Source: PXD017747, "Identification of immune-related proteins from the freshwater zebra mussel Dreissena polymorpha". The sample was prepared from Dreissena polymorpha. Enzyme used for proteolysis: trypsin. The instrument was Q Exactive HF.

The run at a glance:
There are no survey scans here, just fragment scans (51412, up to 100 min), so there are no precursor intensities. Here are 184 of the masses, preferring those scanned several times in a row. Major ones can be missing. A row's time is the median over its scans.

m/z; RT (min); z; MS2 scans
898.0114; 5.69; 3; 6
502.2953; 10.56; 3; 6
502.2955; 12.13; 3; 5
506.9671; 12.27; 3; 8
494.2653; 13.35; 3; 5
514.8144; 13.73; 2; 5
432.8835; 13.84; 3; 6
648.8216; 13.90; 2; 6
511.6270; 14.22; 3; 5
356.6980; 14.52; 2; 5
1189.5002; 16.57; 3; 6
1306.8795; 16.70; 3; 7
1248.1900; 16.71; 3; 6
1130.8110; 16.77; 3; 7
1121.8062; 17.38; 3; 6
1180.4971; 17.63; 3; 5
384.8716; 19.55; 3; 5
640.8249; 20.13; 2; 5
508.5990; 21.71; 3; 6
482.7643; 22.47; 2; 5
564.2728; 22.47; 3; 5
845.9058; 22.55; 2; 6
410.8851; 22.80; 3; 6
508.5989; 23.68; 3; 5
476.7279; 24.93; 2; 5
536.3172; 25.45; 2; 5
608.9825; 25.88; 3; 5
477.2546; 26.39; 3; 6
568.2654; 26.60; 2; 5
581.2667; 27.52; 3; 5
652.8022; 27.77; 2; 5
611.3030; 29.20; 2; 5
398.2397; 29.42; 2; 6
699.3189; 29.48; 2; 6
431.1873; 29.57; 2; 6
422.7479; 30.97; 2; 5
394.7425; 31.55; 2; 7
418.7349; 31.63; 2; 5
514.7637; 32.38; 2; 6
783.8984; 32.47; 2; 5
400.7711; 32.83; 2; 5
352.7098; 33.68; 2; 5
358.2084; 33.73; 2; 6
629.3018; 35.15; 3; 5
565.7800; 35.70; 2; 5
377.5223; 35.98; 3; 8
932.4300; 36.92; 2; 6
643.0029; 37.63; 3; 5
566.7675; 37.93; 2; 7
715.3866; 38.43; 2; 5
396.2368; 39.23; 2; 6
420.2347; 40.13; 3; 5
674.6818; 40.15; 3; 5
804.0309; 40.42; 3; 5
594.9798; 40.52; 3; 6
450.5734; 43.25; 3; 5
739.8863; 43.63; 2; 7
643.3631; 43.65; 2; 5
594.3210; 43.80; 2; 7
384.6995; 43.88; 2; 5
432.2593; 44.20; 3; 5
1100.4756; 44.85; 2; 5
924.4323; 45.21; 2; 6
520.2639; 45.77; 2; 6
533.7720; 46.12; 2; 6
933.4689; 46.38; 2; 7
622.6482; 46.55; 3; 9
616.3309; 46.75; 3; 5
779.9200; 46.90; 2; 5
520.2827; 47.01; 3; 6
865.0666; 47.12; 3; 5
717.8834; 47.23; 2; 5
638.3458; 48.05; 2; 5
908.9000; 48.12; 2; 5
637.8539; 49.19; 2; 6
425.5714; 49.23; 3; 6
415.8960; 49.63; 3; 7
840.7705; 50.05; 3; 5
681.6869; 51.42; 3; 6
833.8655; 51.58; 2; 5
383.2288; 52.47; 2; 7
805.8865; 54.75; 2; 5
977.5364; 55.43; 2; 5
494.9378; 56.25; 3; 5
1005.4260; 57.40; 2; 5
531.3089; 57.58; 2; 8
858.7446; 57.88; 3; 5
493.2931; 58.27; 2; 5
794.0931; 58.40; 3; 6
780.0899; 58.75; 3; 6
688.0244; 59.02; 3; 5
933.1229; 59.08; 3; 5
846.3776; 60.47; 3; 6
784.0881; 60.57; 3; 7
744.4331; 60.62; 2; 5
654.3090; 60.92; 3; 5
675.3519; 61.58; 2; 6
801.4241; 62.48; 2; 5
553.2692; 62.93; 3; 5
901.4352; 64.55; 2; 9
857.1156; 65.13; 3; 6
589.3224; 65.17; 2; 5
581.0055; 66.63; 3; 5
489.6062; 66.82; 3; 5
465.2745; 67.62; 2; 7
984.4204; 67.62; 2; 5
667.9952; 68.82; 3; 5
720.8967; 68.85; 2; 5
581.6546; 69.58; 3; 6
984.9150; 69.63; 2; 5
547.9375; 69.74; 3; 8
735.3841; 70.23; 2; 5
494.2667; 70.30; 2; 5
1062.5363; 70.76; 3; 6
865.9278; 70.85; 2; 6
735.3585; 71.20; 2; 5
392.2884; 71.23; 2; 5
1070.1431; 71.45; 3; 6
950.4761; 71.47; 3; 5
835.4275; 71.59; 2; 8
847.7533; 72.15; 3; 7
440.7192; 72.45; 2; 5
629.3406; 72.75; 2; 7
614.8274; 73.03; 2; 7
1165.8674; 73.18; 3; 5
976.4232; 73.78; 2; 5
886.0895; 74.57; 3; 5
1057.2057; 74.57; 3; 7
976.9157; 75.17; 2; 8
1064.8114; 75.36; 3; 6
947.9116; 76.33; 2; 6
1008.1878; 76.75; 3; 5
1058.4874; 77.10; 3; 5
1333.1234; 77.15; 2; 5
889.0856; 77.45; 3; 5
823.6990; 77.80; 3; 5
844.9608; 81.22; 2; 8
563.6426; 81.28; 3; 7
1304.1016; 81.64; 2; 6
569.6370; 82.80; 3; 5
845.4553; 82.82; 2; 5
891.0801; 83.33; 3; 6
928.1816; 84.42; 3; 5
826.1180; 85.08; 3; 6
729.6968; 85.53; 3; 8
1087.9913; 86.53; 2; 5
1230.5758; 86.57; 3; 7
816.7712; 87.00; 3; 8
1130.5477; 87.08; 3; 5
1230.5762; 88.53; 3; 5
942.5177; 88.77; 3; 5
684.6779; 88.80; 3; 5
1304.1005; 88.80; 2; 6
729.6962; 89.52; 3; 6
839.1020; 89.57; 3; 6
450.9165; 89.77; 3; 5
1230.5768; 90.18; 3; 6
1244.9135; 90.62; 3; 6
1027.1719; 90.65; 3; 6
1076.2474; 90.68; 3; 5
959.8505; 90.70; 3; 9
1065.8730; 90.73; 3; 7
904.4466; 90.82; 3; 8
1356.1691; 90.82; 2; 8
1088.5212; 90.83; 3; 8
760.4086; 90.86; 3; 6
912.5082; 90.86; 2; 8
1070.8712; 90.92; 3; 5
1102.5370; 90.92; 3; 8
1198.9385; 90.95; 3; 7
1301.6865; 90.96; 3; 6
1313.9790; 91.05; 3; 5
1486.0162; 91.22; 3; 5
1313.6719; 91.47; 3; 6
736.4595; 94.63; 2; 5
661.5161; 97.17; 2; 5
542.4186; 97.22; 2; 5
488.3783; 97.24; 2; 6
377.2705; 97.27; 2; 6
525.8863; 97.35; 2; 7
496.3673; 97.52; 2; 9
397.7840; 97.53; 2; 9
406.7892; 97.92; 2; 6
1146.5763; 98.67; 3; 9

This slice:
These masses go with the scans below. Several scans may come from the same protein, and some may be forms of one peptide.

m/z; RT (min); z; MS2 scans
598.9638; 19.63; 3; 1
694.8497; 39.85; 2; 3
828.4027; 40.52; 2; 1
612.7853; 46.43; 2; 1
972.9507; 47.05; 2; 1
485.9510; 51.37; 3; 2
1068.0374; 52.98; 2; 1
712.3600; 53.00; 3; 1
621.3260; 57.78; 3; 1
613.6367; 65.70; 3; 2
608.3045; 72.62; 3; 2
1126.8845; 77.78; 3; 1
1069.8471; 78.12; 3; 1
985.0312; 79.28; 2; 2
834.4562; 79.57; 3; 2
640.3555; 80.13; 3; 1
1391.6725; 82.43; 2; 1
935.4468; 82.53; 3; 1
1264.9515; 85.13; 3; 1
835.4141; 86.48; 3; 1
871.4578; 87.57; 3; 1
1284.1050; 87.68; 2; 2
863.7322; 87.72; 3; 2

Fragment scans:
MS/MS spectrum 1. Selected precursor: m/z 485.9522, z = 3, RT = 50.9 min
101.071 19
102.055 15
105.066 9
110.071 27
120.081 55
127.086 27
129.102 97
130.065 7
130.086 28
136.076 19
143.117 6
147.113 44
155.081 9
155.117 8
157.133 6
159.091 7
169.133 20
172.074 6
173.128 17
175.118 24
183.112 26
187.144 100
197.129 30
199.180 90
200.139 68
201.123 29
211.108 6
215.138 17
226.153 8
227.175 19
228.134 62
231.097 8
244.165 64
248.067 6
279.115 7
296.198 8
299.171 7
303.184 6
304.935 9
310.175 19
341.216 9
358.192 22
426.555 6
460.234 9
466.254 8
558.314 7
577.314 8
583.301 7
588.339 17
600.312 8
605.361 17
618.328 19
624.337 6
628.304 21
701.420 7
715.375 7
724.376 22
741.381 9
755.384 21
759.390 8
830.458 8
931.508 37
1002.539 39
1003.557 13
Proposed sequence: ILNLATELKSEPK [firm]
Protein: CYTH domain-containing protein (DPMN_175739, A0A9D4E7V0)
Fragment assignments:
- y1 +K, 147.113
- y2 +P, 244.165
- y4 +SE, 460.234
- y5 +K, 588.339
- y6 +L, 701.420
- y7 +E, 830.458
- y8 +T, 931.508
- y8^2+, 466.254
- y9 +A, 1002.539
- y10^2+ +L, 558.314
- b2 +IL, 227.175
- b3 +N, 341.216
- y1-H2O, 129.102
- y1-NH3, 130.086
- y2-H2O, 226.153
- a2, 199.180
- NLA internal, 299.171
- immonium E, 102.055

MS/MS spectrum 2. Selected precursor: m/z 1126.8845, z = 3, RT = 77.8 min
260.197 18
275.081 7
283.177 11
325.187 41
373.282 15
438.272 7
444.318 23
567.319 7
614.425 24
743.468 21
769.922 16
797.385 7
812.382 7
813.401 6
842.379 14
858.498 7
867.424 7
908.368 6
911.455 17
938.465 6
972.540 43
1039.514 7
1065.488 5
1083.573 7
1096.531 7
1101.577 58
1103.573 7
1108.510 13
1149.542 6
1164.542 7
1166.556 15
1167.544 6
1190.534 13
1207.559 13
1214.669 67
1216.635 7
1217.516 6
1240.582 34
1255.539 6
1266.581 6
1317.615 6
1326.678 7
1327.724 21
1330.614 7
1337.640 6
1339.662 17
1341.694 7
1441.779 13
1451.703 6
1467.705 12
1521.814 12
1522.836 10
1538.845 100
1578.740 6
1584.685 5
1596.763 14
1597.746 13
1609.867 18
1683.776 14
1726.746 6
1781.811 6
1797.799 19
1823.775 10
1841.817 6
Proposed sequence: none found

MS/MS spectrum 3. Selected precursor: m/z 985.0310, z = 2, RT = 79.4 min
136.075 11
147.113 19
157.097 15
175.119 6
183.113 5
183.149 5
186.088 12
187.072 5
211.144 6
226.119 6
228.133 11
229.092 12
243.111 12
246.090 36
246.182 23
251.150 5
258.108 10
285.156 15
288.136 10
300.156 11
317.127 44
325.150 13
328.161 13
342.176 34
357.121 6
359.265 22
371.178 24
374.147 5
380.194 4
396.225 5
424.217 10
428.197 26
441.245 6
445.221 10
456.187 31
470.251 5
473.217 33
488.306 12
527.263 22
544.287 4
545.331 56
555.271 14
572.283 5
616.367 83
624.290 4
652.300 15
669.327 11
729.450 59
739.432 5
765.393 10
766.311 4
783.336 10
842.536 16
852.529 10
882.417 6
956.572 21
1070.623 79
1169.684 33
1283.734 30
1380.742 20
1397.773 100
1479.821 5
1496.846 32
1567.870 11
Proposed sequence: GVMNAVNNVNNIIAGELVK [firm]
Protein: Enolase (DPMN_159151, A0A9D4IQG2)
Fragment assignments:
- y1 +K, 147.113
- y2 +V, 246.182
- y3 +L, 359.265
- y4 +E, 488.306
- y5 +G, 545.331
- y6 +A, 616.367
- y7 +I, 729.450
- y8 +I, 842.536
- y9 +N, 956.572
- y10 +N, 1070.623
- y11 +V, 1169.684
- y12 +N, 1283.734
- y13 +N, 1397.773
- y14 +V, 1496.846
- y15 +A, 1567.870
- b2 +GV, 157.097
- b3 +M, 288.136
- b5 +NA, 473.217
- b6 +V, 572.283
- y13-NH3, 1380.742
- y14-NH3, 1479.821
- b5-NH3, 456.187
- b8-NH3, 783.336
- b9-NH3, 882.417
- a5, 445.221
- a6, 544.287
- NA internal, 186.088
- GE internal, 187.072
- NI internal, 228.133
- NN internal, 229.092
- MN internal, 246.090
- AGE internal, 258.108
- NAV internal, 285.156
- GEL internal, 300.156
- MNA internal, 317.127
- VNN internal, 328.161
- NNI internal, 342.176
- VNNI internal, 441.245

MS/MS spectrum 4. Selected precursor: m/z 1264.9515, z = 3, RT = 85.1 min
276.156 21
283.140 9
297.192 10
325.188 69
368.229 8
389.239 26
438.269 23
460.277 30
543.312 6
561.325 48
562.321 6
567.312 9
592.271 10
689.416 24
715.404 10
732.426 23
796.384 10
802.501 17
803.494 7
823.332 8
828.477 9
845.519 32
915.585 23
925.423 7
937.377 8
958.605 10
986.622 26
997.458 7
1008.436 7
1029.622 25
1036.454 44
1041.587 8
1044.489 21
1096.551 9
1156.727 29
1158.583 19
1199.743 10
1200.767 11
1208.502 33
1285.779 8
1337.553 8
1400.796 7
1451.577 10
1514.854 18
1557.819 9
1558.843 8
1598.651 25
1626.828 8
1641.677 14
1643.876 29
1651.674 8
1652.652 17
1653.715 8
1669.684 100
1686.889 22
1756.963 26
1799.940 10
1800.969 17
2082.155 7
Proposed sequence: no peptide assigned

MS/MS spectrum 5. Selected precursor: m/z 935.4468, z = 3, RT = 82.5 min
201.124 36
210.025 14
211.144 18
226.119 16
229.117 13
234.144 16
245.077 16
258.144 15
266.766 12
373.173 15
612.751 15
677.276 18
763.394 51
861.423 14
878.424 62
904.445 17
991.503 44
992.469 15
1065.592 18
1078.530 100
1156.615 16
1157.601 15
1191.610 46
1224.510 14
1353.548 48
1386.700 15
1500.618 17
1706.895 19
Proposed sequence: SGLDEADQTAVDEFLLSLDGTENKSK plus a sodium ion in place of a proton (+21.982 Da), site not determined [tentative]
Protein: Enolase (DPMN_159151, A0A9D4IQG2), if the peptide is right
Fragment assignments:
- y2 +SK, 234.144
- y7, 763.394
- y8 +D, 878.424
- y9 +L, 991.503
- y10 +S, 1078.530
- y11 +L, 1191.610
- b3 +SGL, 258.144
- b4 +D, 373.173
- b12, 1224.510
- b13 +E, 1353.548
- b14 +F, 1500.618
- LS internal, 201.124
- LD internal, 229.117
- DE internal, 245.077

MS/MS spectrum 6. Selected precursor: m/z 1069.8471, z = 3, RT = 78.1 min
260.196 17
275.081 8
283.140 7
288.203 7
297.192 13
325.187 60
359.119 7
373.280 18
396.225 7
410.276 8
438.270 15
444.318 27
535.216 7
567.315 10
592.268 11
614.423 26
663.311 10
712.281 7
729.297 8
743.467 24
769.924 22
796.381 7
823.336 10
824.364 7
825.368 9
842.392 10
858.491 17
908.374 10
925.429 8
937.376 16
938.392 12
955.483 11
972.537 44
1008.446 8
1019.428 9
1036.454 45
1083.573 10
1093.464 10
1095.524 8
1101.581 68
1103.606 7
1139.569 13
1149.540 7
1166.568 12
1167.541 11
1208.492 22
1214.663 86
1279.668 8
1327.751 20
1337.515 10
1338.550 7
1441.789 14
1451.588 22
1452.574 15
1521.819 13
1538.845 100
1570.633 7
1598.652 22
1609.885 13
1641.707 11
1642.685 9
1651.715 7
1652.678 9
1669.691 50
Proposed sequence: KYGQDAC(+57.02)NVGDEGGFAPNILENDEGLALLK [firm]
Protein: Enolase (DPMN_159151, A0A9D4IQG2)
Fragment assignments:
- y2 +LK, 260.196
- y3 +L, 373.280
- y4 +A, 444.318
- y6 +GL, 614.423
- y7 +E, 743.467
- y8 +D, 858.491
- y9 +N, 972.537
- y10 +E, 1101.581
- y11 +L, 1214.663
- y12 +I, 1327.751
- y13 +N, 1441.789
- y14 +P, 1538.845
- y14^2+, 769.924
- y15 +A, 1609.885
- b5, 592.268
- b6 +A, 663.311
- b7 +C(+57.02), 823.336
- b8 +N, 937.376
- b9 +V, 1036.454
- b10 +G, 1093.464
- b11 +D, 1208.492
- b14 +EGG, 1451.588
- b15 +F, 1598.652
- b16 +A, 1669.691
- y10-H2O, 1083.573
- y14-NH3, 1521.819
- b9-NH3, 1019.428
- b16-NH3, 1652.678
- C(+57.02)N internal, 275.081
- APN internal, 283.140
- PNI internal, 325.187
- END internal, 359.119
- APNI internal, 396.225
- PNIL internal, 438.270
- PNILE internal, 567.315

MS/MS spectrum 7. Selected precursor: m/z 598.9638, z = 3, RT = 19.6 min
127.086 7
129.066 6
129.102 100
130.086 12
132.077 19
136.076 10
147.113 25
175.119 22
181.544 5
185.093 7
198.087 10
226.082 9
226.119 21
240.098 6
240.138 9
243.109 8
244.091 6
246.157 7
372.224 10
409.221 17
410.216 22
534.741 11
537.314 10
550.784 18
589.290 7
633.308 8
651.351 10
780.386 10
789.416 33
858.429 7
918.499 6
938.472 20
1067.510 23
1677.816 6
Proposed sequence: NQQDIKESAENKYAR selected as M+1 [firm]
Protein: CYTH domain-containing protein (DPMN_175739, A0A9D4E7V0)
Fragment assignments:
- y1 +R, 175.119
- y2 +A, 246.157
- y3 +Y, 409.221
- y4 +K, 537.314
- y5 +N, 651.351
- y6 +E, 780.386
- y8 +SA, 938.472
- y9 +E, 1067.510
- b2 +NQ, 243.109
- y10-H2O^2+, 589.290
- b2-NH3, 226.082
- immonium Y, 136.076

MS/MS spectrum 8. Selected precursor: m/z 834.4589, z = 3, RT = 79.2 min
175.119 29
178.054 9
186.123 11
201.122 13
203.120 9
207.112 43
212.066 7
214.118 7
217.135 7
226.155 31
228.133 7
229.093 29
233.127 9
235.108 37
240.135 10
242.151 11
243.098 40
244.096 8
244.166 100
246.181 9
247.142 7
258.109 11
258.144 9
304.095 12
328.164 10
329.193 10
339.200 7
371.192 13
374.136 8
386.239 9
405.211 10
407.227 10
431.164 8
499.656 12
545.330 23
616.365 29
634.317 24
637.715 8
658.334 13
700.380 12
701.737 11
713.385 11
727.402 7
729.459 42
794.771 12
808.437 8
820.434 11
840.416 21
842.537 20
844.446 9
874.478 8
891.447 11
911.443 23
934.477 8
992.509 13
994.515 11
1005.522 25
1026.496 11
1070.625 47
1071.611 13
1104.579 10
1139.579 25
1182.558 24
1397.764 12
Relative to scan 3, this peptide measures about 532.31 Da heavier. Recurring here: scan 3's y2, y5, y6, y7, y8, y10 and y13. Shifted by that mass: scan 3's b3 to 820.434 (b8 here), b5 to 1005.522 (b10 here), b6 to 1104.579 (b11 here).
Proposed sequence: AYLGKGVMNAVNNVNNIIAGELVK [firm]
Protein: Enolase (DPMN_159151, A0A9D4IQG2)
Fragment assignments:
- y2 +VK, 246.181
- y5 +GEL, 545.330
- y6 +A, 616.365
- y7 +I, 729.459
- y8 +I, 842.537
- y10 +NN, 1070.625
- y13 +NNV, 1397.764
- b2 +AY, 235.108
- b4 +LG, 405.211
- b8, 820.434
- b9 +N, 934.477
- b10 +A, 1005.522
- b11 +V, 1104.579
- b13-NH3^2+, 658.334
- a2, 207.112
- IAG internal, 242.151
- AGE internal, 258.109
- VNN internal, 328.164
- IAGE internal, 371.192

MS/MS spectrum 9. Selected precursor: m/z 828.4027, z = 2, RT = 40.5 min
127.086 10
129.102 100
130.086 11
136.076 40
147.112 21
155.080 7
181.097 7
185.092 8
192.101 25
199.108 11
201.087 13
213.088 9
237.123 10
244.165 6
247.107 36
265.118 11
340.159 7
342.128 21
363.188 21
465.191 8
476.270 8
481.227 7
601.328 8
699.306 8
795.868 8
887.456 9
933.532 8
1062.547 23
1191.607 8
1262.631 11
Proposed sequence: YTEAEETDKILSEK [firm]
Protein: CYTH domain-containing protein (DPMN_175739, A0A9D4E7V0)
Fragment assignments:
- y1 +K, 147.112
- y3 +SE, 363.188
- y4 +L, 476.270
- y8, 933.532
- y9 +E, 1062.547
- y10 +E, 1191.607
- y11 +A, 1262.631
- b2 +YT, 265.118
- b4 +EA, 465.191
- y1-H2O, 129.102
- y1-NH3, 130.086
- b2-H2O, 247.107
- a2, 237.123
- EA internal, 201.087
- immonium Y, 136.076

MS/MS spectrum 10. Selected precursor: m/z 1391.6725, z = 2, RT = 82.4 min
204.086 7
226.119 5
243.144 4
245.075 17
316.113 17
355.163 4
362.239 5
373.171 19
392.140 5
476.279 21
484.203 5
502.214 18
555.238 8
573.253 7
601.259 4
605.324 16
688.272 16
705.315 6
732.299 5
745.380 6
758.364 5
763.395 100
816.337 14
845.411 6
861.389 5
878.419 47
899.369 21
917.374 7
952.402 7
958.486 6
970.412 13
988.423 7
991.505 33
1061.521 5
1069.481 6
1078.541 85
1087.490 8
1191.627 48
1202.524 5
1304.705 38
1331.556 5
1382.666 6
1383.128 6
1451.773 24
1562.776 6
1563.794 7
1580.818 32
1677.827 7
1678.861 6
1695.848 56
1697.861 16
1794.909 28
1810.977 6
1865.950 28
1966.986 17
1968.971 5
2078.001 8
Proposed sequence: SGLDEADQTAVDEFLLSLDGTENKSK [firm]
Protein: Enolase (DPMN_159151, A0A9D4IQG2)
Fragment assignments:
- y3 +KSK, 362.239
- y4 +N, 476.279
- y5 +E, 605.324
- y7 +GT, 763.395
- y8 +D, 878.419
- y9 +L, 991.505
- y10 +S, 1078.541
- y11 +L, 1191.627
- y12 +L, 1304.705
- y13 +F, 1451.773
- y14 +E, 1580.818
- y15 +D, 1695.848
- y16 +V, 1794.909
- y17 +A, 1865.950
- y18 +T, 1966.986
- b4, 373.171
- b5 +E, 502.214
- b6 +A, 573.253
- b7 +D, 688.272
- b8 +Q, 816.337
- b9 +T, 917.374
- b10 +A, 988.423
- b11 +V, 1087.490
- b12 +D, 1202.524
- b13 +E, 1331.556
- y7-H2O, 745.380
- y8-NH3, 861.389
- y10-NH3, 1061.521
- y14-NH3, 1563.794
- y15-H2O, 1677.827
- b4-H2O, 355.163
- b5-H2O, 484.203
- b6-H2O, 555.238
- b9-H2O, 899.369
- b10-H2O, 970.412
- b11-H2O, 1069.481
- precursor-H2O^2+, 1382.666
- NK internal, 243.144
- DE internal, 245.075
- DEA internal, 316.113

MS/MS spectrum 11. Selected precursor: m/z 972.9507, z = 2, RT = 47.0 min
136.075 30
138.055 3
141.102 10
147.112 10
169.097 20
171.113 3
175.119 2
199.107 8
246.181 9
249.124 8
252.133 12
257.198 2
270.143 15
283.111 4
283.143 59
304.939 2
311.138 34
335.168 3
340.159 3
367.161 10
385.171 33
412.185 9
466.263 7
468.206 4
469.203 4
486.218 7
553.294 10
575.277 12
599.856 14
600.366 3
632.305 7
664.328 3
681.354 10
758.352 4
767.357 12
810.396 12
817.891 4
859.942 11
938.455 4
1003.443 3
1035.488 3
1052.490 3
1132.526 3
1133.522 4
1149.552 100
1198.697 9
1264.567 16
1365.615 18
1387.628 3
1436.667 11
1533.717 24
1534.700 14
Proposed sequence: YFTPATDPNQEQSGYVK [firm]
Protein: SH2 domain-containing protein (DPMN_079460, A0A9D3YT53)
Fragment assignments:
- y1 +K, 147.112
- y2 +V, 246.181
- y4 +GY, 466.263
- y5 +S, 553.294
- y6 +Q, 681.354
- y7 +E, 810.396
- y8 +Q, 938.455
- y9 +N, 1052.490
- y10 +P, 1149.552
- y10^2+, 575.277
- y12 +TD, 1365.615
- y13 +A, 1436.667
- y14 +P, 1533.717
- y14^2+, 767.357
- y15^2+ +T, 817.891
- b2 +YF, 311.138
- b3 +T, 412.185
- y6-NH3, 664.328
- y9-NH3, 1035.488
- y10-NH3, 1132.526
- y14-H2O^2+, 758.352
- a2, 283.143
- PA-CO internal, 141.102
- PA internal, 169.097
- TP-CO internal, 171.113
- TP internal, 199.107
- FT internal, 249.124
- TPA-H2O internal, 252.133
- TPA internal, 270.143
- PNQ internal, 340.159
- PATD internal, 385.171
- PNQE internal, 469.203
- immonium Y, 136.075
- y10-NH3 M+1, 1133.522

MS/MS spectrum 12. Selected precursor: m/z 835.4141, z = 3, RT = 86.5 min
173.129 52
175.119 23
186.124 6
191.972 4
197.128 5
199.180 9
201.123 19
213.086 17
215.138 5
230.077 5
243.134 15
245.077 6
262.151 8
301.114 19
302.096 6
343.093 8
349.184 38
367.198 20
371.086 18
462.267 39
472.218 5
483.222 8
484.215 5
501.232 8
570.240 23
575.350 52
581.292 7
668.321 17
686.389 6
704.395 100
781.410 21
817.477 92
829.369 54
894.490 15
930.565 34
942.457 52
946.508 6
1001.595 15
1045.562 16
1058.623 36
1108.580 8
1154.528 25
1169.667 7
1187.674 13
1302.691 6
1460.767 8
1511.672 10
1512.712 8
Proposed sequence: RADELEDLPDLEDVIISDVYGK [good]
Protein: CYTH domain-containing protein (DPMN_175739, A0A9D4E7V0)
Fragment assignments:
- y3 +YGK, 367.198
- y5 +DV, 581.292
- y6 +S, 668.321
- y7 +I, 781.410
- y8 +I, 894.490
- y10 +DV, 1108.580
- b4, 472.218
- b7 +LED, 829.369
- b8 +L, 942.457
- b10 +PD, 1154.528
- b13 +LED, 1511.672
- y2-H2O, 186.124
- y3-H2O, 349.184
- PDLED internal, 570.240

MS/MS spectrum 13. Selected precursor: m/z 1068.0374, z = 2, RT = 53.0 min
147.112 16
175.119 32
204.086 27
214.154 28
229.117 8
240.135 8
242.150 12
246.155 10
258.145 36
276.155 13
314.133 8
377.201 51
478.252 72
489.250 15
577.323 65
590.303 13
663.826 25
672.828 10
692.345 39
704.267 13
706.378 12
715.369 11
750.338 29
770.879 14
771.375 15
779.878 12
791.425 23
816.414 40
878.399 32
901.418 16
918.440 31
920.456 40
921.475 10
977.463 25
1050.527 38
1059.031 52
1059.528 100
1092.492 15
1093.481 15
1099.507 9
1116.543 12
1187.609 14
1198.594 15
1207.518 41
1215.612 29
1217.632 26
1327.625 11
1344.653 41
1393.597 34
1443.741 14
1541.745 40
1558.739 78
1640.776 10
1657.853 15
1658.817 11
Proposed sequence: QIFDSRGNPTVEVDVTTEK [firm]
Protein: Enolase (DPMN_159151, A0A9D4IQG2)
Fragment assignments:
- y1 +K, 147.112
- y2 +E, 276.155
- y3 +T, 377.201
- y4 +T, 478.252
- y5 +V, 577.323
- y6 +D, 692.345
- y8 +EV, 920.456
- y11 +PTV, 1217.632
- y15^2+, 816.414
- b2 +QI, 242.150
- b8, 918.440
- b10 +PT, 1116.543
- b11 +V, 1215.612
- b12 +E, 1344.653
- b12^2+, 672.828
- b14 +VD, 1558.739
- b14^2+, 779.878
- y2-H2O, 258.145
- b8-NH3, 901.418
- b10-NH3, 1099.507
- b11-NH3, 1198.594
- b12-NH3, 1327.625
- b12-H2O^2+, 663.826
- b14-H2O^2+, 770.879
- b15-NH3, 1640.776
- a2, 214.154
- a11, 1187.609
- precursor-H2O^2+, 1059.031
- precursor-NH3^2+, 1059.528
- VE internal, 229.117
- b14-H2O^2+ M+1, 771.375

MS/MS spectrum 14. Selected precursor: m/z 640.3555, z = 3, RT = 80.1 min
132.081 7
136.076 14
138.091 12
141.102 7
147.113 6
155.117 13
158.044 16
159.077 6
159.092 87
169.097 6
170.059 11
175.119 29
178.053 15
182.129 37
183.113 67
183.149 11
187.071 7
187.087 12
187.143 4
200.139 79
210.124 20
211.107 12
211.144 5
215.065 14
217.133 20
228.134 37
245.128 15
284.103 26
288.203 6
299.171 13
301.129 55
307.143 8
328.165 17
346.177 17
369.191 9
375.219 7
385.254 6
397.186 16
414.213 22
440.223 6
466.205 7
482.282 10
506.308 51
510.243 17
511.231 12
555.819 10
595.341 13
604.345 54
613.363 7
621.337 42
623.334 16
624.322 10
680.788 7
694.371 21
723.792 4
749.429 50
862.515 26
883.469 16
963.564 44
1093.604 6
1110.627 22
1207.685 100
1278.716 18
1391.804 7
Proposed sequence: QVWNLAPFTIKDFAIR [firm]
Protein: SH2 domain-containing protein (DPMN_079460, A0A9D3YT53)
Fragment assignments:
- y1 +R, 175.119
- y2 +I, 288.203
- y4 +FA, 506.308
- y5 +D, 621.337
- y6 +K, 749.429
- y6^2+, 375.219
- y7 +I, 862.515
- y8 +T, 963.564
- y8^2+, 482.282
- y9 +F, 1110.627
- y9^2+, 555.819
- y10 +P, 1207.685
- y10^2+, 604.345
- y11 +A, 1278.716
- y12 +L, 1391.804
- b2 +QV, 228.134
- b3 +W, 414.213
- y9-NH3, 1093.604
- y10-H2O^2+, 595.341
- b2-H2O, 210.124
- b2-NH3, 211.107
- b3-NH3, 397.186
- b4-H2O, 510.243
- b4-NH3, 511.231
- b5-H2O, 623.334
- b6-H2O, 694.371
- a2, 200.139
- AP-CO internal, 141.102
- AP internal, 169.097
- PF-CO internal, 217.133
- PF internal, 245.128
- NLA internal, 299.171
- WN internal, 301.129
- PFT-H2O internal, 328.165
- PFT internal, 346.177
- immonium W, 159.092

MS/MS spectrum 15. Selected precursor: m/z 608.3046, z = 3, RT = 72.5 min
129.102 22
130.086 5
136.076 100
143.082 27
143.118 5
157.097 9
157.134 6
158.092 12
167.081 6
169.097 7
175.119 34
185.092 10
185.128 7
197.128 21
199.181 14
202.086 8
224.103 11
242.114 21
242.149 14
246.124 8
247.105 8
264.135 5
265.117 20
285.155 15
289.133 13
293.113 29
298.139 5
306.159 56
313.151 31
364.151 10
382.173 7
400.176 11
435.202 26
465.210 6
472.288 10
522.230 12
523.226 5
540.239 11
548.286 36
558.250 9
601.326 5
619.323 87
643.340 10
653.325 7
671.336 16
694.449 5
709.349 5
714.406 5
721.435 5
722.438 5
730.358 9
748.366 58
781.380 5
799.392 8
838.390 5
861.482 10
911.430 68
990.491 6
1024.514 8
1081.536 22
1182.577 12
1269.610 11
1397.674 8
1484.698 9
Proposed sequence: AAVPSGASTGIYEALEMR [firm]
Protein: Enolase (DPMN_159151, A0A9D4IQG2)
Fragment assignments:
- y1 +R, 175.119
- y2 +M, 306.159
- y3 +E, 435.202
- y4 +L, 548.286
- y5 +A, 619.323
- y6 +E, 748.366
- y7 +Y, 911.430
- y8 +I, 1024.514
- y9 +G, 1081.536
- y10 +T, 1182.577
- y11 +S, 1269.610
- y13 +GA, 1397.674
- y14 +S, 1484.698
- b2 +AA, 143.082
- b3 +V, 242.149
- b10, 799.392
- y1-NH3, 158.092
- y2-NH3, 289.133
- y6-H2O, 730.358
- b10-H2O, 781.380
- PS-CO internal, 157.097
- AL-CO internal, 157.134
- PS-H2O internal, 167.081
- PS internal, 185.092
- AL internal, 185.128
- VP internal, 197.128
- PSG-H2O internal, 224.103
- PSG internal, 242.114
- YE-CO internal, 265.117
- YE internal, 293.113
- PSGA internal, 313.151
- YEA internal, 364.151
- immonium Y, 136.076

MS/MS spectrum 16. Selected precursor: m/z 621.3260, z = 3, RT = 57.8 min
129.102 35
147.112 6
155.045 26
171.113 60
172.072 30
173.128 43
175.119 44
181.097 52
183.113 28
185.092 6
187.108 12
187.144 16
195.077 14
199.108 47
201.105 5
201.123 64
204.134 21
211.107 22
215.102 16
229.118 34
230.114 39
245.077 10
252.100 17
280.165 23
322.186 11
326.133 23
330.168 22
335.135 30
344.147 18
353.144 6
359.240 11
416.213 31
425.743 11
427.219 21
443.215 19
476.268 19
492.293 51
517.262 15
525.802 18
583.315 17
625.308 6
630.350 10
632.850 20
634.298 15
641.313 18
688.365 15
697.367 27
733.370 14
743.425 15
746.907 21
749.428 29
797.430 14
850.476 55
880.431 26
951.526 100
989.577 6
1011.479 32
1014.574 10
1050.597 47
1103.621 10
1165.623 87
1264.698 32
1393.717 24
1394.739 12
Proposed sequence: GNPTVEVDVTTEKGLFR [firm]
Protein: Enolase (DPMN_159151, A0A9D4IQG2)
Fragment assignments:
- y1 +R, 175.119
- y2 +F, 322.186
- y4 +GL, 492.293
- y6 +EK, 749.428
- y7 +T, 850.476
- y7^2+, 425.743
- y8 +T, 951.526
- y8^2+, 476.268
- y9 +V, 1050.597
- y9^2+, 525.802
- y10 +D, 1165.623
- y10^2+, 583.315
- y11 +V, 1264.698
- y11^2+, 632.850
- y12 +E, 1393.717
- y12^2+, 697.367
- y13^2+ +V, 746.907
- y14^2+ +T, 797.430
- b2 +GN, 172.072
- y12-H2O^2+, 688.365
- b2-NH3, 155.045
- b3-NH3, 252.100
- b4-NH3, 353.144
- GL internal, 171.113
- TV-CO internal, 173.128
- PT-H2O internal, 181.097
- TV-H2O internal, 183.113
- VD-CO internal, 187.108
- PT internal, 199.108
- TV internal, 201.123
- VE-H2O internal, 211.107
- VD internal, 215.102
- VE internal, 229.118
- EVD-H2O internal, 326.133
- TVE internal, 330.168
- EVD internal, 344.147
- TEKG internal, 416.213
- PTVE internal, 427.219
- VEVD internal, 443.215
- PTVEVD internal, 641.313

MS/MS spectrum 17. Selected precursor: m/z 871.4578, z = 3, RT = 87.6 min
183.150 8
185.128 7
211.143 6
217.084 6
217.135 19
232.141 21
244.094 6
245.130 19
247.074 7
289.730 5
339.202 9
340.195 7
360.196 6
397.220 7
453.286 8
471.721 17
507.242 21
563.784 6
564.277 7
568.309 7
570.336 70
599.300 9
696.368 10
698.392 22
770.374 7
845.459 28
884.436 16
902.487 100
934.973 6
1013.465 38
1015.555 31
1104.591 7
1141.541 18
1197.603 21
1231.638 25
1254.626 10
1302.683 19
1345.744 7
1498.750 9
Proposed sequence: AIPK(+43.01)ALDQMDALASEIGFQPLQGR [good]
Protein: CYTH domain-containing protein (DPMN_175739, A0A9D4E7V0)
Fragment assignments:
- y2 +GR, 232.141
- y3 +Q, 360.196
- y5 +PL, 570.336
- y6 +Q, 698.392
- y7 +F, 845.459
- y8 +G, 902.487
- y9 +I, 1015.555
- y11 +SE, 1231.638
- y12 +A, 1302.683
- b2 +AI, 185.128
- b4 +PK(+43.01), 453.286
- b10^2+, 563.784
- b11 +A, 1197.603
- b11^2+, 599.300
- b17^2+, 884.436
- IP-CO internal, 183.150
- IP internal, 211.143
- SE internal, 217.084
- DQ internal, 244.094
- MD internal, 247.074
- QPL internal, 339.202
- PK(+43.01)A internal, 340.195
- PK(+43.01)ALD internal, 568.309
- PK(+43.01)ALDQ internal, 696.368

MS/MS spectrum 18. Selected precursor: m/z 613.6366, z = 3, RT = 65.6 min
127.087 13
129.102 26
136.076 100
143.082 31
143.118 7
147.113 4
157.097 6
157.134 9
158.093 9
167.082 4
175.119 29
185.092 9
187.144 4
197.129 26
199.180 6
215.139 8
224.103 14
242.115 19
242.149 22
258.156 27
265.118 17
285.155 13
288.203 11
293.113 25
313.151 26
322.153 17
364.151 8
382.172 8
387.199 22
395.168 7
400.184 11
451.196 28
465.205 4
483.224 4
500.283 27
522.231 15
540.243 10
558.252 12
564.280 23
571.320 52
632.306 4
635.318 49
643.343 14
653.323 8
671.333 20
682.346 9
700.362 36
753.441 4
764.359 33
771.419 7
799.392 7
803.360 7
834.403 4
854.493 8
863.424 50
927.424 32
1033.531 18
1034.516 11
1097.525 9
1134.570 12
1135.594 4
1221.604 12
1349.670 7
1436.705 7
Relative to scan 15, this peptide measures about 16.00 Da heavier. The peaks in common include that scan's b2, b3, b10 and y1. Shifted by that mass: scan 15's y2 to 322.153, y3 to 451.196, y4 to 564.280, y5 to 635.318, y6 to 764.359.
Proposed sequence: AAVPSGASTGIYEALEM(+15.99)R [firm]
Protein: Enolase (DPMN_159151, A0A9D4IQG2)
Fragment assignments:
- y1 +R, 175.119
- y2 +M(+15.99), 322.153
- y3 +E, 451.196
- y4 +L, 564.280
- y5 +A, 635.318
- y6 +E, 764.359
- y7 +Y, 927.424
- y9 +GI, 1097.525
- b2 +AA, 143.082
- b3 +V, 242.149
- b10, 799.392
- y1-NH3, 158.093
- y2-CH4SO, 258.156
- y3-CH4SO, 387.199
- y4-CH4SO, 500.283
- y5-CH4SO, 571.320
- y6-CH4SO, 700.362
- y7-CH4SO, 863.424
- y9-CH4SO, 1033.531
- y10-CH4SO, 1134.570
- y11-CH4SO, 1221.604
- y13-CH4SO, 1349.670
- y14-CH4SO, 1436.705
- PSG-H2O internal, 224.103
- PSG internal, 242.115
- PSGA internal, 313.151
- YEA internal, 364.151
- PSGAS internal, 400.184
- immonium Y, 136.076

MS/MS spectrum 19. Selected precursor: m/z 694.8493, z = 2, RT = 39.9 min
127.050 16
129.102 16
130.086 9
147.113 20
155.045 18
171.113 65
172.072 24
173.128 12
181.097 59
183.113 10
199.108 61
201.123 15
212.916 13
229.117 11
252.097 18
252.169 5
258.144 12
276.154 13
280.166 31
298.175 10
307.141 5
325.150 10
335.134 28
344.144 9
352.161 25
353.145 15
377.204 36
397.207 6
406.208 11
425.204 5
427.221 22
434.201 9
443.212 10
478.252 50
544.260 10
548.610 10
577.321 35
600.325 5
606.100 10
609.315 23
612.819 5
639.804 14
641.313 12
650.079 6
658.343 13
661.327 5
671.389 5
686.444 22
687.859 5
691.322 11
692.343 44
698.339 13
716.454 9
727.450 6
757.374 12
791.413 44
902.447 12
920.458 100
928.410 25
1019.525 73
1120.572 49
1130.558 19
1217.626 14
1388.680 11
Against scan 16, this peptide measures about 473.27 Da lighter. Recurring here: scan 16's b2. Moved by the same mass: scan 16's y6 to 276.154 (y2 here), y7 to 377.204 (y3 here), y8 to 478.252 (y4 here), y9 to 577.321 (y5 here), y10 to 692.343 (y6 here).
Proposed sequence: GNPTVEVDVTTEK [firm]
Protein: Enolase (DPMN_159151, A0A9D4IQG2)
Fragment assignments:
- y1 +K, 147.113
- y2 +E, 276.154
- y3 +T, 377.204
- y4 +T, 478.252
- y5 +V, 577.321
- y6 +D, 692.343
- y7 +V, 791.413
- y8 +E, 920.458
- y9 +V, 1019.525
- y10 +T, 1120.572
- y11 +P, 1217.626
- y11^2+, 609.315
- b2 +GN, 172.072
- y1-H2O, 129.102
- y1-NH3, 130.086
- y2-H2O, 258.144
- y8-H2O, 902.447
- b2-NH3, 155.045
- b3-NH3, 252.097
- b4-H2O, 352.161
- b4-NH3, 353.145
- precursor, 1388.680
- PT-CO internal, 171.113
- TV-CO internal, 173.128
- PT-H2O internal, 181.097
- TV-H2O internal, 183.113
- PT internal, 199.108
- TV internal, 201.123
- VE internal, 229.117
- PTV-H2O internal, 280.166
- PTV internal, 298.175
- EVD internal, 344.144
- PTVE internal, 427.221
- VEVD internal, 443.212
- PTVEVD internal, 641.313

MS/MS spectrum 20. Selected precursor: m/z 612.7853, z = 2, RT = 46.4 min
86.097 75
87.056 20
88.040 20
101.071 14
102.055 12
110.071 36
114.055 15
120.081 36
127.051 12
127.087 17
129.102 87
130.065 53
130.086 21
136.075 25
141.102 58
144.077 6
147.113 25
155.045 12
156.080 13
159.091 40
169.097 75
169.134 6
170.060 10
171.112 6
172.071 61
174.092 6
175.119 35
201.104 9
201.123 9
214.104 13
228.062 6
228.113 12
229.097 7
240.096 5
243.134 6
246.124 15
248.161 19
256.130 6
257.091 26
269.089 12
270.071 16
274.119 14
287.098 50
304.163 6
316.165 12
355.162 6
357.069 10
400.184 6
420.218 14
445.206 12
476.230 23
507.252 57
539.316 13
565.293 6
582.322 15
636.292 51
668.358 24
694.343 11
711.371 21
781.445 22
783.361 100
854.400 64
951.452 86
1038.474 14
Proposed sequence: WSPAFESASSR [firm]
Protein: CYTH domain-containing protein (DPMN_175739, A0A9D4E7V0)
Fragment assignments:
- y1 +R, 175.119
- y4 +ASS, 420.218
- y5 +S, 507.252
- y6 +E, 636.292
- y7 +F, 783.361
- y8 +A, 854.400
- y9 +P, 951.452
- y9^2+, 476.230
- b2 +WS, 274.119
- a2, 246.124
- SPA internal, 256.130
- PAF internal, 316.165
- PAFE internal, 445.206
- immonium E, 102.055
- immonium F, 120.081
- immonium W, 159.091

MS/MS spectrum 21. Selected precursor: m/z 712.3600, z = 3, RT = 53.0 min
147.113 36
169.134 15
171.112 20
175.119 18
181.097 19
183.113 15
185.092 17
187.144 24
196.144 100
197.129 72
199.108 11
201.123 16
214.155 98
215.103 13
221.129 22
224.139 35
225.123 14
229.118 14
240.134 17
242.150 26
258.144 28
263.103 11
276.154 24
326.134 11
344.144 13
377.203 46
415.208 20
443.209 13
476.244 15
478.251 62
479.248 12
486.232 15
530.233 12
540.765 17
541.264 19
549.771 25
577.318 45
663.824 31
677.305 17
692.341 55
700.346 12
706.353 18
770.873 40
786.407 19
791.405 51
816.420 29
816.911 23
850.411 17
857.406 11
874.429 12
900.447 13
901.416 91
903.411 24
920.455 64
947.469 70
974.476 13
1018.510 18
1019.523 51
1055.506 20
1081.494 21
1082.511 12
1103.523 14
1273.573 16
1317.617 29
The same neutral mass as scan 13, at another charge and at about the same time. The peaks in common include scan 13's y1, y2, y3, y4, y5, y6, y8 and y15^2+.
Proposed sequence: QIFDSRGNPTVEVDVTTEK [firm]
Protein: Enolase (DPMN_159151, A0A9D4IQG2)
Fragment assignments:
- y1 +K, 147.113
- y2 +E, 276.154
- y3 +T, 377.203
- y4 +T, 478.251
- y5 +V, 577.318
- y6 +D, 692.341
- y7 +V, 791.405
- y8 +E, 920.455
- y9 +V, 1019.523
- y15^2+, 816.420
- y17^2+ +FD, 947.469
- b2 +QI, 242.150
- y2-H2O, 258.144
- b2-H2O, 224.139
- b2-NH3, 225.123
- b4-H2O, 486.232
- b8-NH3, 901.416
- b10-H2O^2+, 549.771
- b12-H2O^2+, 663.824
- b14-H2O^2+, 770.873
- a2, 214.155
- precursor-H2O^3+, 706.353
- PT-CO internal, 171.112
- PT-H2O internal, 181.097
- TV-H2O internal, 183.113
- PT internal, 199.108
- TV internal, 201.123
- VD internal, 215.103
- VE internal, 229.118
- FD internal, 263.103
- EVD-H2O internal, 326.134
- EVD internal, 344.144
- SRGN internal, 415.208

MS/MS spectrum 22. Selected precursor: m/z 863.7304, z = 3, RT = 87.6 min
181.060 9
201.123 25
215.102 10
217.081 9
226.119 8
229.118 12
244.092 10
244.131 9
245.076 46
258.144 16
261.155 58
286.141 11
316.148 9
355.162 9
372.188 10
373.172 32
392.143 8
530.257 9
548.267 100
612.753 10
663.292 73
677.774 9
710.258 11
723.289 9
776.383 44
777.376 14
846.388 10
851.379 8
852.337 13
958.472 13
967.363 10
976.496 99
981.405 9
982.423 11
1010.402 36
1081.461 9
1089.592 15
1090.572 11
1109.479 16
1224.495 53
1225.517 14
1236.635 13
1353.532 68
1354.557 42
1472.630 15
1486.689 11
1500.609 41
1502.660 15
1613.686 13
Proposed sequence: SGLDEADQTAVDEFLLSLDGTENK, carrying a sodium ion in place of a proton (+21.982 Da) at an undetermined site [good]
Protein: Enolase (DPMN_159151, A0A9D4IQG2)
Fragment assignments:
- y2 +NK, 261.155
- y5 +GTE, 548.267
- y6 +D, 663.292
- y7 +L, 776.383
- y9 +LS, 976.496
- y11 +FL, 1236.635
- b3 +SGL, 258.144
- b4 +D, 373.172
- b7 +E(+21.98)AD, 710.258
- b10 +QTA, 1010.402
- b11 +V, 1109.479
- b12 +D, 1224.495
- b13 +E, 1353.532
- b14 +F, 1500.609
- b15 +L, 1613.686
- y2-NH3, 244.131
- y3-H2O, 372.188
- y5-H2O, 530.257
- y8-NH3, 846.388
- y9-H2O, 958.472
- b4-H2O, 355.162
- LS internal, 201.123
- VD internal, 215.102
- DE-CO internal, 217.081
- LD internal, 229.118
- DQ internal, 244.092
- DE internal, 245.076
- GLD internal, 286.141
- SLD internal, 316.148
- DEF internal, 392.143

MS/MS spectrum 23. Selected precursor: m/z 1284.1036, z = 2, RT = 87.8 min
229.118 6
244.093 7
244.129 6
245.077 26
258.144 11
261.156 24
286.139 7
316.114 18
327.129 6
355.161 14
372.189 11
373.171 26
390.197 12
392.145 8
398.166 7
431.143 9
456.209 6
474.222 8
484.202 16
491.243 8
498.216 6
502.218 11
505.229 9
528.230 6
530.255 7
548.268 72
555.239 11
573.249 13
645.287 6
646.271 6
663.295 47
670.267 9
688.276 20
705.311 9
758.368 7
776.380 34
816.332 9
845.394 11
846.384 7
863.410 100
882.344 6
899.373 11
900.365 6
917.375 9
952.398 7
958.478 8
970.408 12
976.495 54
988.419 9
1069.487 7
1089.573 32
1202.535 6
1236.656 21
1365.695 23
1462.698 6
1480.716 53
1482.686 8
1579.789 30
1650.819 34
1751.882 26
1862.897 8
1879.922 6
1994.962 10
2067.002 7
Relative to scan 22, the neutral mass is about 21.98 Da lighter. The peaks in common include that scan's b3, b4, y2, y5, y6, y7, y9 and y11. Shifted by that mass: that scan's b7 to 688.276, b10 to 988.419, b12 to 1202.535.
Proposed sequence: SGLDEADQTAVDEFLLSLDGTENK [firm]
Protein: Enolase (DPMN_159151, A0A9D4IQG2)
Fragment assignments:
- y2 +NK, 261.156
- y3 +E, 390.197
- y4 +T, 491.243
- y5 +G, 548.268
- y6 +D, 663.295
- y7 +L, 776.380
- y8 +S, 863.410
- y9 +L, 976.495
- y10 +L, 1089.573
- y11 +F, 1236.656
- y12 +E, 1365.695
- y13 +D, 1480.716
- y14 +V, 1579.789
- y15 +A, 1650.819
- y16 +T, 1751.882
- y17 +Q, 1879.922
- y18 +D, 1994.962
- b3 +SGL, 258.144
- b4 +D, 373.171
- b5 +E, 502.218
- b6 +A, 573.249
- b7 +D, 688.276
- b8 +Q, 816.332
- b9 +T, 917.375
- b10 +A, 988.419
- b12 +VD, 1202.535
- y2-NH3, 244.129
- y3-H2O, 372.189
- y4-NH3, 474.222
- y5-H2O, 530.255
- y6-H2O, 645.287
- y6-NH3, 646.271
- y7-H2O, 758.368
- y8-H2O, 845.394
- y8-NH3, 846.384
- y9-H2O, 958.478
- y13-H2O, 1462.698
- y17-NH3, 1862.897
- b4-H2O, 355.161
- b5-H2O, 484.202
- b6-H2O, 555.239
- b7-H2O, 670.267
- b9-H2O, 899.373
- b9-NH3, 900.365
- b10-H2O, 970.408
- b11-H2O, 1069.487
- LD internal, 229.118
- DQ internal, 244.093
- DE internal, 245.077
- GLD internal, 286.139
- DEA internal, 316.114
- DEF internal, 392.145
- DEAD internal, 431.143
- DEFL internal, 505.229

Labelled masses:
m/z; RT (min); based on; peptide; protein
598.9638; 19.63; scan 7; NQQDIKESAENKYAR selected as M+1; CYTH domain-containing protein (A0A9D4E7V0)
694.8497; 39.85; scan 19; GNPTVEVDVTTEK; Enolase (A0A9D4IQG2)
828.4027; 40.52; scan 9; YTEAEETDKILSEK; CYTH domain-containing protein (A0A9D4E7V0)
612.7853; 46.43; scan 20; WSPAFESASSR; CYTH domain-containing protein (A0A9D4E7V0)
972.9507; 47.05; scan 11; YFTPATDPNQEQSGYVK; SH2 domain-containing protein (A0A9D3YT53)
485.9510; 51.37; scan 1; ILNLATELKSEPK; CYTH domain-containing protein (A0A9D4E7V0)
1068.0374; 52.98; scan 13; QIFDSRGNPTVEVDVTTEK; Enolase (A0A9D4IQG2)
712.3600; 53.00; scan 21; QIFDSRGNPTVEVDVTTEK; Enolase (A0A9D4IQG2)
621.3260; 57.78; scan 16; GNPTVEVDVTTEKGLFR; Enolase (A0A9D4IQG2)
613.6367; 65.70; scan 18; AAVPSGASTGIYEALEM(+15.99)R; Enolase (A0A9D4IQG2)
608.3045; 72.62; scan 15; AAVPSGASTGIYEALEMR; Enolase (A0A9D4IQG2)
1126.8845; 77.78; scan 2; unknown; -
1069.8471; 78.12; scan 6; KYGQDAC(+57.02)NVGDEGGFAPNILENDEGLALLK; Enolase (A0A9D4IQG2)
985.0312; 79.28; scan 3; GVMNAVNNVNNIIAGELVK; Enolase (A0A9D4IQG2)
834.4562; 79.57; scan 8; AYLGKGVMNAVNNVNNIIAGELVK; Enolase (A0A9D4IQG2)
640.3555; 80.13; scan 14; QVWNLAPFTIKDFAIR; SH2 domain-containing protein (A0A9D3YT53)
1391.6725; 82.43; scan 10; SGLDEADQTAVDEFLLSLDGTENKSK; Enolase (A0A9D4IQG2)
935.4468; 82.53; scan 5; SGLDEADQTAVDEFLLSLDGTENKSK with a sodium ion in place of a proton (+21.982 Da) (unlocalised) (only a guess); Enolase (A0A9D4IQG2), if the peptide is right
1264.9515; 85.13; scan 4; unknown; -
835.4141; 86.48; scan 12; RADELEDLPDLEDVIISDVYGK; CYTH domain-containing protein (A0A9D4E7V0)
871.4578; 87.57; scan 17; AIPK(+43.01)ALDQMDALASEIGFQPLQGR; CYTH domain-containing protein (A0A9D4E7V0)
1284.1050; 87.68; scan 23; SGLDEADQTAVDEFLLSLDGTENK; Enolase (A0A9D4IQG2)
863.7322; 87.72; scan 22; SGLDEADQTAVDEFLLSLDGTENK plus a sodium ion in place of a proton (+21.982 Da), site not determined; Enolase (A0A9D4IQG2)

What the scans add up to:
- Scans 1, 7, 9, 12, 17 and 20: 6 peptides of CYTH domain-containing protein (DPMN_175739, A0A9D4E7V0). These scans cover residues 85-98, 228-242, 259-282, 317-338 and 635-658 of its 658 residues.
- Scans 3, 6, 8, 10, 13, 15, 16, 18, 19, 21, 22 and 23: 9 peptides of Enolase (DPMN_159151, A0A9D4IQG2). These scans cover residues 10-50, 56-105 and 199-228 of its 436 residues. Scan 5 may belong here too.
- Scans 11 and 14: 2 peptides of SH2 domain-containing protein (DPMN_079460, A0A9D3YT53). These scans cover residues 365-380 and 408-424 of its 523 residues.